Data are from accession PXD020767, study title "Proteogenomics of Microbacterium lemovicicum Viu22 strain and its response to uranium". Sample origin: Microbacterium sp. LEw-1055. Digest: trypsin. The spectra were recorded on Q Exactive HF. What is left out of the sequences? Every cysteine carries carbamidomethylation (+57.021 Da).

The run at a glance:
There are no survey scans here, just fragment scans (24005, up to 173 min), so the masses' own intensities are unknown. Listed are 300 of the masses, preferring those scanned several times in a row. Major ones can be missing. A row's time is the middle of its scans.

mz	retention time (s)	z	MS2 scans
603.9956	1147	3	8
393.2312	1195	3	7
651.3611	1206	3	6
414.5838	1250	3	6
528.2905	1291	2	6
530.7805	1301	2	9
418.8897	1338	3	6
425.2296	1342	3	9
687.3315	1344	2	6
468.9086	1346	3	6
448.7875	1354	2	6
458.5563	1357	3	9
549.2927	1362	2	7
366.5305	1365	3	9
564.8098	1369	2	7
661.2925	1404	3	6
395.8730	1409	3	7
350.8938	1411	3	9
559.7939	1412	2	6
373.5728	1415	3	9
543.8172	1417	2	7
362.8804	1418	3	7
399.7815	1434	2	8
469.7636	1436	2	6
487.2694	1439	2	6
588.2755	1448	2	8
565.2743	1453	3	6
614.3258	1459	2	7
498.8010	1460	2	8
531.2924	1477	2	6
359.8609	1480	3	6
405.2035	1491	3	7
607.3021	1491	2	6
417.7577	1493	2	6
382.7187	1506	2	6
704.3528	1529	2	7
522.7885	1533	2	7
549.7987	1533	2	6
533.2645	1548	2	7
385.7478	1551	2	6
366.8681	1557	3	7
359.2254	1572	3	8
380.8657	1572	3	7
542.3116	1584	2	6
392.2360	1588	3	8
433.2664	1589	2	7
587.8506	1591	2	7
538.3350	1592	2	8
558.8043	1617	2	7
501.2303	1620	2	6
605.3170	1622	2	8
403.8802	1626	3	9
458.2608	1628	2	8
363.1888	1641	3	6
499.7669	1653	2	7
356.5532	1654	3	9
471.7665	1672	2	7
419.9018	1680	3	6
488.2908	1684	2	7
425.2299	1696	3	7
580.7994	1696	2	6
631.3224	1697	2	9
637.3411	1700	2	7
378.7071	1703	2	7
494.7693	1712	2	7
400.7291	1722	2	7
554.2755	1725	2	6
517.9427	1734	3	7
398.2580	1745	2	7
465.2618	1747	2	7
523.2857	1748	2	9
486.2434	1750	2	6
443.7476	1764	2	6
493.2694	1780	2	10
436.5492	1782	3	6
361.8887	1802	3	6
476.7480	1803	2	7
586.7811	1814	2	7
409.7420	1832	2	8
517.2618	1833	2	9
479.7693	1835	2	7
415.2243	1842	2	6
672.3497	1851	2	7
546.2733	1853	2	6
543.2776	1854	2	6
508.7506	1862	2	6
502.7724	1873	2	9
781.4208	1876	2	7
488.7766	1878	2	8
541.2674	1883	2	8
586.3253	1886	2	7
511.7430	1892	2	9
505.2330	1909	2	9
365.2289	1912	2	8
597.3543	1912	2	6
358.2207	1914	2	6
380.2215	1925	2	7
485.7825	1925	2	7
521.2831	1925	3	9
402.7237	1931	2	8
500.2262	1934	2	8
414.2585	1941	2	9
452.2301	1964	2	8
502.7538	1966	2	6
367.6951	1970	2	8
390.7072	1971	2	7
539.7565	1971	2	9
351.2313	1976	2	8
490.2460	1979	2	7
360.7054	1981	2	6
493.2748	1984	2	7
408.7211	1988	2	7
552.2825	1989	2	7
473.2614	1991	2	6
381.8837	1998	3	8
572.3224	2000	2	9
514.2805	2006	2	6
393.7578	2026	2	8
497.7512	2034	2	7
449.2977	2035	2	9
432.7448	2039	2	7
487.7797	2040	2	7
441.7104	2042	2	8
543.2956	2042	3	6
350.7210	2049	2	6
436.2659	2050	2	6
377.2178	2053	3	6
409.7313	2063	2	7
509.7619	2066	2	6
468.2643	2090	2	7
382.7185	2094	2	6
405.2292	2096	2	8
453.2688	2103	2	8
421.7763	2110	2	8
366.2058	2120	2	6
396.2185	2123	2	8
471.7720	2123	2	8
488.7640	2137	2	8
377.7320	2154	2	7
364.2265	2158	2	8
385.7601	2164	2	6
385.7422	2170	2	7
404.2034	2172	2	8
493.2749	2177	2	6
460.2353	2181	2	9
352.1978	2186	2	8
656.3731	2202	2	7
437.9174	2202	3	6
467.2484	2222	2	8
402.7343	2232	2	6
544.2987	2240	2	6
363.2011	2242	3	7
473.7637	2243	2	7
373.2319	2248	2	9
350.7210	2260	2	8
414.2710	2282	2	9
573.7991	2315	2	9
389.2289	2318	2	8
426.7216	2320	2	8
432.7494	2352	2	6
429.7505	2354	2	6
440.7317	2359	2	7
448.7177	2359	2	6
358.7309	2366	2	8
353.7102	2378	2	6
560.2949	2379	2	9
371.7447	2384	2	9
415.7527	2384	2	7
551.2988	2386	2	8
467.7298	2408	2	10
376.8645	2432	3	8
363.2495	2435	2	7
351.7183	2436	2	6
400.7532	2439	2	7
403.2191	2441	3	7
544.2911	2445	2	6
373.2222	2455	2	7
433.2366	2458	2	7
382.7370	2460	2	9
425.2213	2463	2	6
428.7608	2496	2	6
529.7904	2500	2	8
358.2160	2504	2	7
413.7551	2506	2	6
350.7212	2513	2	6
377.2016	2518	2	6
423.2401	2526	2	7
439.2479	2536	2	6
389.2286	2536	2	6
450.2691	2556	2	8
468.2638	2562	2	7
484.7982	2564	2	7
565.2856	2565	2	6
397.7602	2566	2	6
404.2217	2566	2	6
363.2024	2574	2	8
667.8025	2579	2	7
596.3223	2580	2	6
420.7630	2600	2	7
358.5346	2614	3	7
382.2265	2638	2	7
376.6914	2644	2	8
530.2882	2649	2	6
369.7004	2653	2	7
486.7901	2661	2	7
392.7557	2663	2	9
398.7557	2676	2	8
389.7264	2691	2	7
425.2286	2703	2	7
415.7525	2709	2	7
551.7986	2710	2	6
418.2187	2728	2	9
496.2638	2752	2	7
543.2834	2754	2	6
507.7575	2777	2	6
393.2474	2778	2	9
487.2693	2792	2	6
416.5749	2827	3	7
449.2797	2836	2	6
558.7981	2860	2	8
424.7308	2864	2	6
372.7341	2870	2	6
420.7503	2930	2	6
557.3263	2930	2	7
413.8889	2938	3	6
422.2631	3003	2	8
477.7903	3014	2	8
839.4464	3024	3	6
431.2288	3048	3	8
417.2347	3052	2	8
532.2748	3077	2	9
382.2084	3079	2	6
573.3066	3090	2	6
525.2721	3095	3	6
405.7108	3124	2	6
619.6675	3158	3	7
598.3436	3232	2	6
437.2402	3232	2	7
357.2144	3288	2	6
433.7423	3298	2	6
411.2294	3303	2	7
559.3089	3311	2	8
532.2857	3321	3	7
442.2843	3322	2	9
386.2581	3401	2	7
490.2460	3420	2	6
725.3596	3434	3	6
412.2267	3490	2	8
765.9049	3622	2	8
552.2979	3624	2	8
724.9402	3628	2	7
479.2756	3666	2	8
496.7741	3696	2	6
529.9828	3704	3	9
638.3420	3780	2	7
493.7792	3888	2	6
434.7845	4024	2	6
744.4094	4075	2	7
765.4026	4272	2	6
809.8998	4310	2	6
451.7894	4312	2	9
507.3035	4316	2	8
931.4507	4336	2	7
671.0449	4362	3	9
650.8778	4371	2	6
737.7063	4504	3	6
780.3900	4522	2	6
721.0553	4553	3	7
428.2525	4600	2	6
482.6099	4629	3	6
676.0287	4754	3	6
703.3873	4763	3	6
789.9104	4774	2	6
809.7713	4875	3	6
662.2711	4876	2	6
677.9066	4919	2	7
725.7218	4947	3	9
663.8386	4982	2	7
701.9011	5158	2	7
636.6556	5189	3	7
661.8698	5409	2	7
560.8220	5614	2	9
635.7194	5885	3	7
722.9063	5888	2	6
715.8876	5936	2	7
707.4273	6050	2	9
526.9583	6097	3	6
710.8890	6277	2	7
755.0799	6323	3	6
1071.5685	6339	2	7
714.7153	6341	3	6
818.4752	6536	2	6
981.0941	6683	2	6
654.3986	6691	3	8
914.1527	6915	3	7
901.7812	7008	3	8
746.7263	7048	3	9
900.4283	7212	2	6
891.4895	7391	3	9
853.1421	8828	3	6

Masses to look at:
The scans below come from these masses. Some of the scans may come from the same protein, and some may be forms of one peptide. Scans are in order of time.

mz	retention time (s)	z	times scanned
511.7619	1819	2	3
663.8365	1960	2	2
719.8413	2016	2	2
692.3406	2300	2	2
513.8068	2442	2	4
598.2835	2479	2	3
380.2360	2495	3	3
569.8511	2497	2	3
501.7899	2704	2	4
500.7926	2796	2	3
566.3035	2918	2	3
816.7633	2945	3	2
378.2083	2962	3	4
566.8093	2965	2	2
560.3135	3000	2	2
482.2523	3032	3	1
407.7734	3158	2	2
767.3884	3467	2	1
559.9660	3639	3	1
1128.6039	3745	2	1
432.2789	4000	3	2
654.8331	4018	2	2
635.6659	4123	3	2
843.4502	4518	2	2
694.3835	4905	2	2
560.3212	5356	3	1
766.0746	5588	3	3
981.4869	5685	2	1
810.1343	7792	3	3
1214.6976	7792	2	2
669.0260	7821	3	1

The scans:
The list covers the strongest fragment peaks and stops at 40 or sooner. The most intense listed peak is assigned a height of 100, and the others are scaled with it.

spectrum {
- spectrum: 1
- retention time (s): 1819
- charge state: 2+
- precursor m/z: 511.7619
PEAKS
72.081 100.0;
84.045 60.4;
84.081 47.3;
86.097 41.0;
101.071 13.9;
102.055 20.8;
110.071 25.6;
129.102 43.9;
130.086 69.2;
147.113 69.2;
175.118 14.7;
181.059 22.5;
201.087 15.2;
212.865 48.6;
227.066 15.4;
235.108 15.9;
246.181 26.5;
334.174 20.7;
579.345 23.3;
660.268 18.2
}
Peptide: unassigned

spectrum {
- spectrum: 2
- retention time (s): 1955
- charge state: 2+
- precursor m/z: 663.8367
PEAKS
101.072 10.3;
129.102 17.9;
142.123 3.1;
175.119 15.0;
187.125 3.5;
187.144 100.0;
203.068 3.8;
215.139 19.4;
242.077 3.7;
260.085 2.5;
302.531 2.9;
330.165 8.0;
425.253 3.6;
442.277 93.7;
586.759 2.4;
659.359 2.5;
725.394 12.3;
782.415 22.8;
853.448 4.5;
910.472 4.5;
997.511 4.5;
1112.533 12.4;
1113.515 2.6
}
Peptide: TIDSGAGPADPAVR, probability 0.99
Assignments: 175.12 = y1+; 442.28 = y4+; 725.39 = y7+; 782.42 = y8+; 853.45 = y9+; 910.47 = y10+; 997.51 = y11+; 1112.53 = y12+; 215.14 = b2+; 330.17 = b3+; 425.25 = y4-NH3+; 187.14 = a2+; 203.07 = internal DS; 242.08 = internal DSG-H2O; 260.09 = internal DSG

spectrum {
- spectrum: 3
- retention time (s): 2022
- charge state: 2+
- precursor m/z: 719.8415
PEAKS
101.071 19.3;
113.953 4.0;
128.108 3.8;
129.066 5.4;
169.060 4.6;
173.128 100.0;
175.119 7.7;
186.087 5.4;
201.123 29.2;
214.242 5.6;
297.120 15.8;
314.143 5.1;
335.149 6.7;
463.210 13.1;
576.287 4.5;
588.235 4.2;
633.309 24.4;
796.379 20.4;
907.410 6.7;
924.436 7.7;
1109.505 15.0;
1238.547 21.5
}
Peptide: TVEGQQYGIQCR, probability 0.99
Assignments: 175.12 = y1+; 335.15 = y2+; 463.21 = y3+; 576.29 = y4+; 633.31 = y5+; 796.38 = y6+; 924.44 = y7+; 1109.51 = y9+; 1238.55 = y10+; 201.12 = b2+; 907.41 = y7-NH3+; 173.13 = a2+; 186.09 = internal GQ; 314.14 = internal GQQ; 101.07 = imm(Q)

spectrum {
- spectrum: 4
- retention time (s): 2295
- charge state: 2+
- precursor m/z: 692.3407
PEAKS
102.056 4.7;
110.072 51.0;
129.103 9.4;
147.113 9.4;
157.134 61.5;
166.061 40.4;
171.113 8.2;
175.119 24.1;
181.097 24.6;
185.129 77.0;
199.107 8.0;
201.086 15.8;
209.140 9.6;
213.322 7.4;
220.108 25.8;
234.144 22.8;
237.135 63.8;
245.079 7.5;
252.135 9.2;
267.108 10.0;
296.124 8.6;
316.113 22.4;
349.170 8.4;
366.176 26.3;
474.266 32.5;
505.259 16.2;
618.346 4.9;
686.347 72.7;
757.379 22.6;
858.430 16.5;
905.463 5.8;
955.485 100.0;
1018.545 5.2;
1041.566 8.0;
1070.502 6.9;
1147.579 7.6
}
Peptide: IAEDPTAPDVAER, probability 0.99
Assignments: 175.12 = y1+; 474.27 = y4+; 686.35 = y6+; 757.38 = y7+; 858.43 = y8+; 955.49 = y9+; 1070.50 = y10+; 185.13 = b2+; 157.13 = a2+; 171.11 = internal VA; 181.10 = internal PT-H2O; 199.11 = internal PT; 201.09 = internal AE; 245.08 = internal ED; 316.11 = internal AED; 102.06 = imm(E)
Likely co-fragmented peptide: VHEIASELGVDSK (2+, m/z 692.36): 147.11 = y1+; 234.14 = y2+; 237.14 = b2+; 349.17 = y3+; 366.18 = b3+; 505.26 = y5+; 618.35 = y6+; 905.46 = y9+; 1018.55 = y10+; 1147.58 = y11+

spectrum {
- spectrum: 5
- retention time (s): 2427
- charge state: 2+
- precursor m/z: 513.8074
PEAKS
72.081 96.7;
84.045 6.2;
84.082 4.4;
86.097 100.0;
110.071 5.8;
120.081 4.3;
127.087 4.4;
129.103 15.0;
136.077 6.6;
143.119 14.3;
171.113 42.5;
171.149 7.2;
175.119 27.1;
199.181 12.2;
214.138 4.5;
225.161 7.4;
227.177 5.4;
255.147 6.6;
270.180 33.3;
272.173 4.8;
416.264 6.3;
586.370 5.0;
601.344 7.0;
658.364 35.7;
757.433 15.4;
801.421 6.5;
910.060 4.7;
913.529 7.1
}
Peptide: IGVVGGGQLAR, probability 0.99
Assignments: 175.12 = y1+; 601.34 = y6+; 658.36 = y7+; 757.43 = y8+; 913.53 = y10+; 171.11 = b2+; 270.18 = b3+; 143.12 = a2+; 72.08 = imm(V); 84.05 = imm(Q-NH3); 86.10 = imm(L/I)

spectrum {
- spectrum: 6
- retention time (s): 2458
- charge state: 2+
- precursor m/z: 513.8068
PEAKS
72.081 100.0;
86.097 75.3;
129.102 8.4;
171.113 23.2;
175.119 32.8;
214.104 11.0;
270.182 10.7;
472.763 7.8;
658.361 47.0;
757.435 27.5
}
The same precursor as scan 5. Shared peaks include scan 5's b2+, b3+, y1+, y7+ and y8+.
Peptide: IGVVGGGQLAR, probability 0.90
Assignments: 175.12 = y1+; 658.36 = y7+; 757.44 = y8+; 171.11 = b2+; 270.18 = b3+; 72.08 = imm(V); 86.10 = imm(L/I)

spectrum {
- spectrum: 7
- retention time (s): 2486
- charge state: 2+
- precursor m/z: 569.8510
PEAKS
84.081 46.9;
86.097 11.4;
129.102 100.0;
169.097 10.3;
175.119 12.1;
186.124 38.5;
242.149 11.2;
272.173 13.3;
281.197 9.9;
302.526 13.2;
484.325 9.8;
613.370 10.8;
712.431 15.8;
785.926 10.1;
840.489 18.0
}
Peptide: GKLQVEVLPR, probability 0.99
Assignments: 175.12 = y1+; 272.17 = y2+; 484.33 = y4+; 613.37 = y5+; 712.43 = y6+; 840.49 = y7+; 186.12 = b2+; 169.10 = b2-NH3+; 281.20 = b3-H2O+; 242.15 = internal LQ; 84.08 = imm(K-NH3); 86.10 = imm(L/I)

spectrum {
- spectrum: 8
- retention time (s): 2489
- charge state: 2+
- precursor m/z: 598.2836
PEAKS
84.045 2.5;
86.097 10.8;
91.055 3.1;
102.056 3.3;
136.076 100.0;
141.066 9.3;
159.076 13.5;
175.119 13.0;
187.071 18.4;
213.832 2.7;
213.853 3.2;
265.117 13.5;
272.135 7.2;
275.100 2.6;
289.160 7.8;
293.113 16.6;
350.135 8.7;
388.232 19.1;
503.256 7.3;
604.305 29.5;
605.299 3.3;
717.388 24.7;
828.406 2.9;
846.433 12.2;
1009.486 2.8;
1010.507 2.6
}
Peptide: GEYEITDVNR, probability 0.99
Assignments: 175.12 = y1+; 289.16 = y2+; 388.23 = y3+; 503.26 = y4+; 604.31 = y5+; 717.39 = y6+; 846.43 = y7+; 1009.49 = y8+; 187.07 = b2+; 350.14 = b3+; 272.14 = y2-NH3+; 159.08 = a2+; 265.12 = internal EY-CO; 275.10 = internal EY-H2O; 293.11 = internal EY; 84.05 = imm(E-H2O); 86.10 = imm(L/I); 102.06 = imm(E); 136.08 = imm(Y)

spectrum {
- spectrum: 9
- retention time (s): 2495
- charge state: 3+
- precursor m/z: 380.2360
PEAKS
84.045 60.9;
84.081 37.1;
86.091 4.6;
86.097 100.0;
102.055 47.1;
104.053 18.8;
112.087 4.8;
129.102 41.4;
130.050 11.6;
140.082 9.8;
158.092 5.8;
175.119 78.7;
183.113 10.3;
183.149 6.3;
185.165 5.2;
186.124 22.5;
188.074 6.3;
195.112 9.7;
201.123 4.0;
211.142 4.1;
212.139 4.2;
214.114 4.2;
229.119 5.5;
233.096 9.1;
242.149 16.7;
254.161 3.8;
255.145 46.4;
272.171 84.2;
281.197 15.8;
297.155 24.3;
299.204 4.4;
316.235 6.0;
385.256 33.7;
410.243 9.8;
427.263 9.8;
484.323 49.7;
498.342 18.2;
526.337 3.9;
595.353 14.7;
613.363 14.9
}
The same neutral mass as scan 7, in a different charge state and at about the same time. Shared peaks include that scan's b2+, y1+, y2+, y4+ and y5+.
Peptide: GKLQVEVLPR, probability 0.99
Assignments: 175.12 = y1+; 272.17 = y2+; 385.26 = y3+; 484.32 = y4+; 613.36 = y5+; 186.12 = b2+; 299.20 = b3+; 427.26 = b4+; 526.34 = b5+; 158.09 = y1-NH3+; 254.16 = y2-H2O+; 255.15 = y2-NH3+; 595.35 = y5-H2O+; 281.20 = b3-H2O+; 410.24 = b4-NH3+; 498.34 = a5+; 183.15 = internal LP-CO; 201.12 = internal VE-CO; 211.14 = internal LP; 229.12 = internal VE; 242.15 = internal LQ; 84.05 = imm(E-H2O); 84.08 = imm(K-NH3); 86.10 = imm(L/I); 102.06 = imm(E); 112.09 = imm(R-NH3)

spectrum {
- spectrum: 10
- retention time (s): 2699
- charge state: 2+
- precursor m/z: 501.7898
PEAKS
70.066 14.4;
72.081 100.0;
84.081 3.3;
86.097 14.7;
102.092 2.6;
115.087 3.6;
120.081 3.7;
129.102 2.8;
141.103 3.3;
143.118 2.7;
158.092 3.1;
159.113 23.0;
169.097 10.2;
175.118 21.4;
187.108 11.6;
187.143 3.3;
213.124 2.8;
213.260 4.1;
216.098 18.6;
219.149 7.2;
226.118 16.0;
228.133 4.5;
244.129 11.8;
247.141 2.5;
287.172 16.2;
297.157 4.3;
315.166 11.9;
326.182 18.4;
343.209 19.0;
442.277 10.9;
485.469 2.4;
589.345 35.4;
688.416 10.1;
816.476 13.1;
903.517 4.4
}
Peptide: VSGAVFVPAR, probability 0.99
Assignments: 175.12 = y1+; 343.21 = y3+; 442.28 = y4+; 589.35 = y5+; 688.42 = y6+; 816.48 = y8+; 903.52 = y9+; 187.11 = b2+; 244.13 = b3+; 315.17 = b4+; 158.09 = y1-NH3+; 326.18 = y3-NH3+; 169.10 = b2-H2O+; 226.12 = b3-H2O+; 297.16 = b4-H2O+; 159.11 = a2+; 287.17 = a4+; 216.10 = internal SGA; 228.13 = internal GAV; 70.07 = imm(P); 72.08 = imm(V); 120.08 = imm(F)

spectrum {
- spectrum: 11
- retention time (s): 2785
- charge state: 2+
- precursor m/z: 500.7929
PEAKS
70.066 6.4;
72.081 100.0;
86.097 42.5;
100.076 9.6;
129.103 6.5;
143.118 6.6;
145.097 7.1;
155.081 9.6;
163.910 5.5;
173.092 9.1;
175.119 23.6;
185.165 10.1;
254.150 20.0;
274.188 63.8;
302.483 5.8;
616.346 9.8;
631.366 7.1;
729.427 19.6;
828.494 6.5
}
Peptide: ATVIQVDVR, probability 0.99
Assignments: 175.12 = y1+; 274.19 = y2+; 616.35 = y5+; 729.43 = y6+; 828.49 = y7+; 173.09 = b2+; 155.08 = b2-H2O+; 254.15 = b3-H2O+; 145.10 = a2+; 72.08 = imm(V); 86.10 = imm(L/I)

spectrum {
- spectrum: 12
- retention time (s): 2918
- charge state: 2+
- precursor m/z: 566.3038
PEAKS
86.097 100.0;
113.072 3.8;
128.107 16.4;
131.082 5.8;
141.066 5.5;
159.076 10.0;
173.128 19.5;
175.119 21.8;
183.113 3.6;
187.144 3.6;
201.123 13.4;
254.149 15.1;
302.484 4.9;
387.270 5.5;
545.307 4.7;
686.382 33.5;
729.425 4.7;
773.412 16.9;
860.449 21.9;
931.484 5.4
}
Peptide: GTLSSPSDLVR, probability 0.99
Assignments: 175.12 = y1+; 387.27 = y3+; 686.38 = y6+; 773.41 = y7+; 860.45 = y8+; 159.08 = b2+; 141.07 = b2-H2O+; 254.15 = b3-H2O+; 131.08 = a2+; 173.13 = internal LS-CO; 183.11 = internal LS-H2O; 201.12 = internal LS; 86.10 = imm(L/I)

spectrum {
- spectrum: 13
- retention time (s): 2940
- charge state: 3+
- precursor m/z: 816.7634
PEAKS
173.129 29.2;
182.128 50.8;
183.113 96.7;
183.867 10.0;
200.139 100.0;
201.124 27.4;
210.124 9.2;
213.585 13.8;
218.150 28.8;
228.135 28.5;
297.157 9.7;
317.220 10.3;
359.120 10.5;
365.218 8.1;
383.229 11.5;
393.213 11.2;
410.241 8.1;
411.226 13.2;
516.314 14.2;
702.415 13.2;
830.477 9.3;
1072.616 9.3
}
Peptide: QVSLLDQDYAKDNKQSVAQVAK, probability 0.90
Assignments: 218.15 = y2+; 317.22 = y3+; 516.31 = y5+; 702.42 = y7+; 830.48 = y8+; 1072.62 = y10+; 228.14 = b2+; 201.12 = y2-NH3+; 210.12 = b2-H2O+; 297.16 = b3-H2O+; 410.24 = b4-H2O+; 411.23 = b4-NH3+; 200.14 = a2+; 359.12 = internal DQD

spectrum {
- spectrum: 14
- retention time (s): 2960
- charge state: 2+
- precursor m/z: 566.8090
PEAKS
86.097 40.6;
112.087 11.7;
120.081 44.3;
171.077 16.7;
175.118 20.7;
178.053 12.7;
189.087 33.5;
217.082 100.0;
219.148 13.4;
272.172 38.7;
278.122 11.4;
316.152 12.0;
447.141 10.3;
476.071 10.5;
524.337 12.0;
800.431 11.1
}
Peptide: TDVFELRPR, probability 0.98
Assignments: 175.12 = y1+; 272.17 = y2+; 217.08 = b2+; 316.15 = b3+; 524.34 = y4-NH3+; 800.43 = y6-NH3+; 189.09 = a2+; 86.10 = imm(L/I); 112.09 = imm(R-NH3); 120.08 = imm(F)

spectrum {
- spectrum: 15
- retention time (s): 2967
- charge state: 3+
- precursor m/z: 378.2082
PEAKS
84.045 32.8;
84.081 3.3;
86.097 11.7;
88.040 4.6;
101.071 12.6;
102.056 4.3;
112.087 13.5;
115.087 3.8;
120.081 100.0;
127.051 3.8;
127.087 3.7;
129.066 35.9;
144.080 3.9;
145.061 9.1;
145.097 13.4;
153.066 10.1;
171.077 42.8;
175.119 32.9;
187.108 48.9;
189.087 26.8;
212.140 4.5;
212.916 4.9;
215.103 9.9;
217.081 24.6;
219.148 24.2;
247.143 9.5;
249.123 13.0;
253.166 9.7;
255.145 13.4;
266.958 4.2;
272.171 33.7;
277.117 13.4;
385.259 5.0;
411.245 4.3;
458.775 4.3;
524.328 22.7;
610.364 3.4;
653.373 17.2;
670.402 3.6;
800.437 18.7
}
The same neutral mass as scan 14, at another charge and at about the same time. Shared peaks include that scan's b2+, y1+ and y2+.
Peptide: TDVFELRPR, probability 0.99
Assignments: 175.12 = y1+; 272.17 = y2+; 670.40 = y5+; 458.78 = y7++; 217.08 = b2+; 255.15 = y2-NH3+; 411.25 = y3-NH3+; 524.33 = y4-NH3+; 653.37 = y5-NH3+; 800.44 = y6-NH3+; 189.09 = a2+; 187.11 = internal DV-CO; 215.10 = internal DV; 219.15 = internal VF-CO; 247.14 = internal VF; 249.12 = internal FE-CO; 277.12 = internal FE; 84.05 = imm(E-H2O); 86.10 = imm(L/I); 88.04 = imm(D); 102.06 = imm(E); 112.09 = imm(R-NH3); 120.08 = imm(F)

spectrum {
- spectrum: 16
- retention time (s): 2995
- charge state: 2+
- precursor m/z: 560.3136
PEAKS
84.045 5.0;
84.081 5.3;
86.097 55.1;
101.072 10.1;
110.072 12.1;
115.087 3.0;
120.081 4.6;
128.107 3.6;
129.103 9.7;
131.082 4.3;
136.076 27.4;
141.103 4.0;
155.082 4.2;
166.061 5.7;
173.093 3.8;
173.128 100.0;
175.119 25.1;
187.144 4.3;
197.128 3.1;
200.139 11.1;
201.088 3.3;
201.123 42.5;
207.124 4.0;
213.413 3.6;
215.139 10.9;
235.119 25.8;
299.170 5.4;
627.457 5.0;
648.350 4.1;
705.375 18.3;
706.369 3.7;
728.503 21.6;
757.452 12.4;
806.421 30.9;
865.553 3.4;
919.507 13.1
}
Peptide: TVITGGVSMVR, probability 0.99
Assignments: 175.12 = y1+; 648.35 = y6+; 705.38 = y7+; 806.42 = y8+; 919.51 = y9+; 201.12 = b2+; 173.13 = a2+; 187.14 = internal IT-CO; 197.13 = internal IT-H2O; 215.14 = internal IT; 86.10 = imm(L/I)

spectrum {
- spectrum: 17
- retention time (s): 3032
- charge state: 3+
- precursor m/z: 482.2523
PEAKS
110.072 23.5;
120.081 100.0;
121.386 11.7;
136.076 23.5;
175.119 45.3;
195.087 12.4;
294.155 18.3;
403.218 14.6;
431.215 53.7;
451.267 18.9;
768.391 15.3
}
Peptide: GHVHVFGPYLYR, probability 0.98
Assignments: 175.12 = y1+; 451.27 = y3+; 768.39 = y6+; 195.09 = b2+; 294.16 = b3+; 431.22 = b4+; 403.22 = a4+; 110.07 = imm(H); 120.08 = imm(F); 136.08 = imm(Y)

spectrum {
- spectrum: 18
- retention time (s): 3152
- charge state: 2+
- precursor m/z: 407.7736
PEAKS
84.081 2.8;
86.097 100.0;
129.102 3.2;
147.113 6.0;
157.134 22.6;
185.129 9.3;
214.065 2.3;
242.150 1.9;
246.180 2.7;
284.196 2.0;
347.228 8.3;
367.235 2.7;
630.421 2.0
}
Peptide: LAGLITVK, probability 0.99
Assignments: 147.11 = y1+; 246.18 = y2+; 347.23 = y3+; 630.42 = y6+; 185.13 = b2+; 242.15 = b3+; 129.10 = y1-H2O+; 157.13 = a2+; 284.20 = internal GLI; 84.08 = imm(K-NH3); 86.10 = imm(L/I)

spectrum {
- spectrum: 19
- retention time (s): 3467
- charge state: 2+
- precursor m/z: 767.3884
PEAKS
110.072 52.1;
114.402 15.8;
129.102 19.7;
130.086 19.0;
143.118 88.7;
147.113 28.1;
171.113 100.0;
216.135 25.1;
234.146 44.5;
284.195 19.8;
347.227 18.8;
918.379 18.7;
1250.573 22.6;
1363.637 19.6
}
Peptide: LGLHDADDLVYFR, probability 0.60; alternatively other, probability 0.40
Assignments: 1250.57 = y10+; 1363.64 = y11+; 171.11 = b2+; 284.20 = b3+; 143.12 = a2+; 110.07 = imm(H)

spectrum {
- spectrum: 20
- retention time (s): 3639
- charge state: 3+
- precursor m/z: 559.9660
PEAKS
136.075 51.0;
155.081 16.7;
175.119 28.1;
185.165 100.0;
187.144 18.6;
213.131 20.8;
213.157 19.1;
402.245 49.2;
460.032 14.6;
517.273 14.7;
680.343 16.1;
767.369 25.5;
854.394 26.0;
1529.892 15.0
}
Peptide: IVATLGPATSSYDQVR, probability 0.90
Assignments: 175.12 = y1+; 402.25 = y3+; 517.27 = y4+; 680.34 = y5+; 767.37 = y6+; 854.39 = y7+; 213.16 = b2+; 185.17 = a2+; 155.08 = internal GP; 136.08 = imm(Y)

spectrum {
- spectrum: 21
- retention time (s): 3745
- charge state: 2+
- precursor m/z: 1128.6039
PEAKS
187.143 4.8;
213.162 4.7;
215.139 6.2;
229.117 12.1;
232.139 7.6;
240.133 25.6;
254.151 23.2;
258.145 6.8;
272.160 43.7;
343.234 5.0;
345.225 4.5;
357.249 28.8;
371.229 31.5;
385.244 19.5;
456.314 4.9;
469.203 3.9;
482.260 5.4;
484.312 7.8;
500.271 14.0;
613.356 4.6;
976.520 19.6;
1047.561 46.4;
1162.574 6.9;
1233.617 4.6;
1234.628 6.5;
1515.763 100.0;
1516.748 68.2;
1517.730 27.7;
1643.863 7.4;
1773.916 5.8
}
Peptide: ITGLVEKPNAADAPSNYAVIGR, probability 0.99
Assignments: 232.14 = y2+; 345.23 = y3+; 976.52 = y9+; 1047.56 = y10+; 1162.57 = y11+; 1233.62 = y12+; 1515.76 = y15+; 1643.86 = y16+; 215.14 = b2+; 272.16 = b3+; 385.24 = b4+; 484.31 = b5+; 613.36 = b6+; 254.15 = b3-H2O+; 187.14 = a2+; 357.25 = a4+; 456.31 = a5+; 213.16 = internal LV; 229.12 = internal VE; 240.13 = internal EK-H2O; 258.15 = internal EK; 371.23 = internal TGLV; 469.20 = internal PNAAD; 1234.63 = y12+ 13C

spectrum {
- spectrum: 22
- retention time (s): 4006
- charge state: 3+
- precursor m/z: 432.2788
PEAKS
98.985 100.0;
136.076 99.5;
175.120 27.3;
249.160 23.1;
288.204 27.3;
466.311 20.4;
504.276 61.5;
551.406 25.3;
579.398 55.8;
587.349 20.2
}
Peptide: IRPVLIVSELR, probability 0.99
Assignments: 175.12 = y1+; 288.20 = y2+; 504.28 = y4+; 466.31 = b4+; 579.40 = b5+; 551.41 = a5+

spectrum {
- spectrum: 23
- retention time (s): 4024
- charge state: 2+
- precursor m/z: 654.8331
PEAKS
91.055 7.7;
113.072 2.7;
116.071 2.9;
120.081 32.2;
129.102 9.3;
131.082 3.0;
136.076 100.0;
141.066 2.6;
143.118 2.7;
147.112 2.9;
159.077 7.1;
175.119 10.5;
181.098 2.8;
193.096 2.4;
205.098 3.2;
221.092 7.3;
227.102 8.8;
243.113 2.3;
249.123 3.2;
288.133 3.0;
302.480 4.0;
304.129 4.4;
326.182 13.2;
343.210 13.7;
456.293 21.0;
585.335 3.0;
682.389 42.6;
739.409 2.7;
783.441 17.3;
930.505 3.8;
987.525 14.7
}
Peptide: GTYGFTPELPAR, probability 0.99
Assignments: 175.12 = y1+; 343.21 = y3+; 456.29 = y4+; 585.34 = y5+; 682.39 = y6+; 783.44 = y7+; 930.51 = y8+; 987.53 = y9+; 159.08 = b2+; 326.18 = y3-NH3+; 141.07 = b2-H2O+; 304.13 = b3-H2O+; 131.08 = a2+; 193.10 = internal YG-CO; 205.10 = internal GF; 221.09 = internal YG; 227.10 = internal PE; 249.12 = internal FT; 120.08 = imm(F); 136.08 = imm(Y)

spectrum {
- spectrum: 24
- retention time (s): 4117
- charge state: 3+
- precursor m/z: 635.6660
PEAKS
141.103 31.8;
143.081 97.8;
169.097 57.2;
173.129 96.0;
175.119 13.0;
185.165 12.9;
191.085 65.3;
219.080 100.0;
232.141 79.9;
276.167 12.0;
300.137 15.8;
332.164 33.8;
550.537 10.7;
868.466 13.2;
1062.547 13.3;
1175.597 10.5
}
Peptide: SMIVPAMLGHTIAVHDGR, probability 0.90
Assignments: 175.12 = y1+; 232.14 = y2+; 868.47 = y8+; 1062.55 = y10+; 219.08 = b2+; 332.16 = b3+; 191.09 = a2+; 141.10 = internal PA-CO; 169.10 = internal PA; 300.14 = internal PAM

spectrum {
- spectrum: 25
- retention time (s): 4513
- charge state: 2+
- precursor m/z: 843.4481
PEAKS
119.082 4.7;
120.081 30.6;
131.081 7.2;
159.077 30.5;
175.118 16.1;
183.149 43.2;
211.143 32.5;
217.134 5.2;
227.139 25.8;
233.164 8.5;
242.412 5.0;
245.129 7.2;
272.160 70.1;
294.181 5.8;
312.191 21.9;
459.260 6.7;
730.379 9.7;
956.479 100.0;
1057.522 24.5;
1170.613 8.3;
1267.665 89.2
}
Peptide: SAIFPLTPEQEQVAR, probability 0.99
Assignments: 175.12 = y1+; 730.38 = y6+; 956.48 = y8+; 1057.52 = y9+; 1170.61 = y10+; 1267.67 = y11+; 159.08 = b2+; 272.16 = b3+; 131.08 = a2+; 183.15 = internal PL-CO; 211.14 = internal PL; 217.13 = internal FP-CO; 245.13 = internal FP; 294.18 = internal PLT-H2O; 312.19 = internal PLT; 459.26 = internal FPLT; 120.08 = imm(F)

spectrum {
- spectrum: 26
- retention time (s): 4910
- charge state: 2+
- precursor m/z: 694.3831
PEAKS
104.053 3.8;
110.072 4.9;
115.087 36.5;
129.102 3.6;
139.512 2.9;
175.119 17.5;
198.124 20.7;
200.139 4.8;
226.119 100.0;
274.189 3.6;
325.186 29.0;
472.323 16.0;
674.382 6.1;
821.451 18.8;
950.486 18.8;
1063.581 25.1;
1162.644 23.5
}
Peptide: PQVLEFSDVVVR, probability 0.99
Assignments: 175.12 = y1+; 274.19 = y2+; 472.32 = y4+; 674.38 = y6+; 821.45 = y7+; 950.49 = y8+; 1063.58 = y9+; 1162.64 = y10+; 226.12 = b2+; 325.19 = b3+; 198.12 = a2+

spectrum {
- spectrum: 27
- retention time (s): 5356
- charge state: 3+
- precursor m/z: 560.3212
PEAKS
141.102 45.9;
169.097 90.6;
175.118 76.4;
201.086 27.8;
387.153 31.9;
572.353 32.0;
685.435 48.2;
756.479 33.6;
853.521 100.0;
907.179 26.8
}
Peptide: IDAEAIAAAPALQVVAR, probability 0.90
Assignments: 175.12 = y1+; 572.35 = y5+; 685.44 = y6+; 756.48 = y7+; 853.52 = y8+; 141.10 = internal AP-CO; 169.10 = internal AP; 201.09 = internal AE; 387.15 = internal DAEA

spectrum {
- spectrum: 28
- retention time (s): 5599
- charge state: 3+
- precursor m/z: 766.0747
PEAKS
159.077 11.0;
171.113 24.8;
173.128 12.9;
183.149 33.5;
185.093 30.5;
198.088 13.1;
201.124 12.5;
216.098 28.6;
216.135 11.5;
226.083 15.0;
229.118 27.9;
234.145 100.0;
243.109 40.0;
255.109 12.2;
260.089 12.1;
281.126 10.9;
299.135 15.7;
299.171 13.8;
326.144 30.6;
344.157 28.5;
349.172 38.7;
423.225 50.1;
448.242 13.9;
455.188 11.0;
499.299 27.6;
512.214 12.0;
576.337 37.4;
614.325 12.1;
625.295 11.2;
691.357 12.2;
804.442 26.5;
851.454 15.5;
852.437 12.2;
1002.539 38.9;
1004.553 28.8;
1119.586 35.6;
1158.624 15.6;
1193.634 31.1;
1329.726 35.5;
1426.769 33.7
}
Peptide: AGTNQGIIDPPIDSLLDKVDSK, probability 0.98
Assignments: 234.15 = y2+; 349.17 = y3+; 448.24 = y4+; 576.34 = y5+; 691.36 = y6+; 804.44 = y7+; 1004.55 = y9+; 1119.59 = y10+; 1329.73 = y12+; 1426.77 = y13+; 344.16 = b4+; 216.14 = y2-H2O+; 326.14 = b4-H2O+; 455.19 = b5-NH3+; 512.21 = b6-NH3+; 625.30 = b7-NH3+; 852.44 = b9-H2O+; 159.08 = internal GT; 171.11 = internal GI; 173.13 = internal SL-CO; 198.09 = internal TN-H2O; 201.12 = internal SL; 216.10 = internal TN; 229.12 = internal ID; 243.11 = internal NQ; 299.17 = internal QGI; 423.23 = internal IDPP

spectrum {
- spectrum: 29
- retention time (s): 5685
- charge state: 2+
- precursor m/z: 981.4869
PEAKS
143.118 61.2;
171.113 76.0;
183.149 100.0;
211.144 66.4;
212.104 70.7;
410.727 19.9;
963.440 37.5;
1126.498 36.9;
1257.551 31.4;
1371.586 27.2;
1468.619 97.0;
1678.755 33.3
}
Peptide: AVLPLPNMYSELNEESR, probability 0.90
Assignments: 963.44 = y8+; 1126.50 = y9+; 1257.55 = y10+; 1371.59 = y11+; 1468.62 = y12+; 1678.76 = y14+; 171.11 = b2+; 143.12 = a2+; 183.15 = internal LP-CO; 211.14 = internal LP; 212.10 = internal PN

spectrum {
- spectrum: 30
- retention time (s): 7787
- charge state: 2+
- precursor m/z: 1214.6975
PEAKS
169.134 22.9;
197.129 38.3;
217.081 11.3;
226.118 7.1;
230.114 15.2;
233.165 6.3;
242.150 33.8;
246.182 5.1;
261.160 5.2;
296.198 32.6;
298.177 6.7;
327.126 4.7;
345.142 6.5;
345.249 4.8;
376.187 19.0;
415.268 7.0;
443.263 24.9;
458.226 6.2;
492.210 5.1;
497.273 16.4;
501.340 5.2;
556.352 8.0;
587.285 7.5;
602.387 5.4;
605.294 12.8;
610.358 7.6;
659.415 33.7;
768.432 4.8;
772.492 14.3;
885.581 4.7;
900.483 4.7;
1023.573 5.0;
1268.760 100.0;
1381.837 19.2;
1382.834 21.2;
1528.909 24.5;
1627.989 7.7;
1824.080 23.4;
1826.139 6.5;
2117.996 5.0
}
Peptide: GALFDTPVVFLPQSAILGTGVVVK, probability 0.99
Assignments: 246.18 = y2+; 345.25 = y3+; 501.34 = y5+; 602.39 = y6+; 659.42 = y7+; 772.49 = y8+; 885.58 = y9+; 1268.76 = y13+; 1381.84 = y14+; 1528.91 = y15+; 1627.99 = y16+; 1824.08 = y18+; 242.15 = b3+; 605.29 = b6+; 900.48 = b9+; 587.29 = b6-H2O+; 169.13 = internal PV-CO; 197.13 = internal PV; 217.08 = internal DT; 226.12 = internal PQ; 233.17 = internal LF-CO; 261.16 = internal LF; 296.20 = internal PVV; 298.18 = internal TPV; 376.19 = internal LFD; 443.26 = internal PVVF; 497.27 = internal PQSAI; 556.35 = internal PVVFL; 610.36 = internal PQSAIL; 1382.83 = y14+ 13C

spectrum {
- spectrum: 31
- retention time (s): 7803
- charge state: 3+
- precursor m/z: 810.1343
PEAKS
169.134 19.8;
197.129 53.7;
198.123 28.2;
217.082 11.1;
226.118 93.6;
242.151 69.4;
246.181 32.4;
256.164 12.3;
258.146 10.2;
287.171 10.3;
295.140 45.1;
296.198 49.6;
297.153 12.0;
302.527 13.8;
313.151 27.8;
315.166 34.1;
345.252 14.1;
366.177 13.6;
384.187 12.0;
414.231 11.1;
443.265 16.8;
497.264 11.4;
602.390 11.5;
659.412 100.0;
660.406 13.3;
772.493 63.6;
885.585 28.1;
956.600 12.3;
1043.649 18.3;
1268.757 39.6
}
Same neutral mass as scan 30, at another charge and at about the same time. Shared peaks include scan 30's b3+, y2+, y3+, y6+, y7+, y8+, y9+ and y13+.
Peptide: GALFDTPVVFLPQSAILGTGVVVK, probability 0.90
Assignments: 246.18 = y2+; 345.25 = y3+; 602.39 = y6+; 659.41 = y7+; 772.49 = y8+; 885.59 = y9+; 1043.65 = y11+; 1268.76 = y13+; 242.15 = b3+; 169.13 = internal PV-CO; 197.13 = internal PV; 198.12 = internal PQ-CO; 217.08 = internal DT; 226.12 = internal PQ; 256.16 = internal GVV; 258.15 = internal TGV; 295.14 = internal PQS-H2O; 296.20 = internal PVV; 313.15 = internal PQS; 315.17 = internal GTGV; 384.19 = internal PQSA; 443.27 = internal PVVF

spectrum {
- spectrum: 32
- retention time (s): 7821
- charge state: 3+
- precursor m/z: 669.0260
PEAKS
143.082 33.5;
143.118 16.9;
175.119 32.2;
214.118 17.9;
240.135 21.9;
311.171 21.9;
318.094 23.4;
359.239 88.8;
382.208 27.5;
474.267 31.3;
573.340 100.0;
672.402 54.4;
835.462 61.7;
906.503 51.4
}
Peptide: AAASVAVSDDVLAYVVDLAR, probability 0.90
Assignments: 175.12 = y1+; 359.24 = y3+; 474.27 = y4+; 573.34 = y5+; 672.40 = y6+; 835.46 = y7+; 906.50 = y8+; 143.08 = b2+; 214.12 = b3+; 382.21 = b5-H2O+; 318.09 = internal SDD

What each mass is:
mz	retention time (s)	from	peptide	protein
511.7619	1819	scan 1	not assigned	-
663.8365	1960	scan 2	TIDSGAGPADPAVR	-
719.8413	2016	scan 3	TVEGQQYGIQCR	-
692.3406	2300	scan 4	IAEDPTAPDVAER	-
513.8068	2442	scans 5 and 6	IGVVGGGQLAR	-
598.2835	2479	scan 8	GEYEITDVNR	a variant or close relative of rfbA
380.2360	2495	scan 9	GKLQVEVLPR	rfbA
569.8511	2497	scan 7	GKLQVEVLPR	rfbA
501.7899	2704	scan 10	VSGAVFVPAR	-
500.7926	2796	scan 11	ATVIQVDVR	-
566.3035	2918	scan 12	GTLSSPSDLVR	-
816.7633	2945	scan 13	QVSLLDQDYAKDNKQSVAQVAK	-
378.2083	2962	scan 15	TDVFELRPR	ABC transporter ATP-binding protein (A0A147F5E1)
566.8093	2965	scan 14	TDVFELRPR	ABC transporter ATP-binding protein (A0A147F5E1)
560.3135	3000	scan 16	TVITGGVSMVR	-
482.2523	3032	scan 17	GHVHVFGPYLYR	Aspartate aminotransferase family protein (A0A2T7W190)
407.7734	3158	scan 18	LAGLITVK	-
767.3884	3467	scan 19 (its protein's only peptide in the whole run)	LGLHDADDLVYFR (uncertain)	Glycosyltransferase 2-like domain-containing protein (A0A2T7W074), if the peptide is right (rests on one peptide)
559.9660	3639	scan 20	IVATLGPATSSYDQVR	-
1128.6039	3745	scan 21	ITGLVEKPNAADAPSNYAVIGR	-
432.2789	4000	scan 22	IRPVLIVSELR	-
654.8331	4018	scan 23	GTYGFTPELPAR	-
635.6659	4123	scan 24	SMIVPAMLGHTIAVHDGR	-
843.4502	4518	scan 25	SAIFPLTPEQEQVAR	-
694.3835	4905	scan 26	PQVLEFSDVVVR	ABC transporter ATP-binding protein (A0A147F5E1)
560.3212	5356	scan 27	IDAEAIAAAPALQVVAR	-
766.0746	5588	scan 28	AGTNQGIIDPPIDSLLDKVDSK	-
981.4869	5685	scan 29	AVLPLPNMYSELNEESR	-
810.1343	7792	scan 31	GALFDTPVVFLPQSAILGTGVVVK	-
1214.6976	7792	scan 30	GALFDTPVVFLPQSAILGTGVVVK	-
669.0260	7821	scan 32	AAASVAVSDDVLAYVVDLAR	-

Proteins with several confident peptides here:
- Scans 7, 8 and 9: 2 peptides of Glucose-1-phosphate thymidylyltransferase (rfbA, A0A2T7WXP7, Microbacterium testaceum) or of its close relatives.
- Scans 14, 15 and 26: 2 peptides of ABC transporter ATP-binding protein (RSA3_12820, A0A147F5E1, Microbacterium testaceum). These scans cover residues 2-13 and 71-79 of its 260 residues.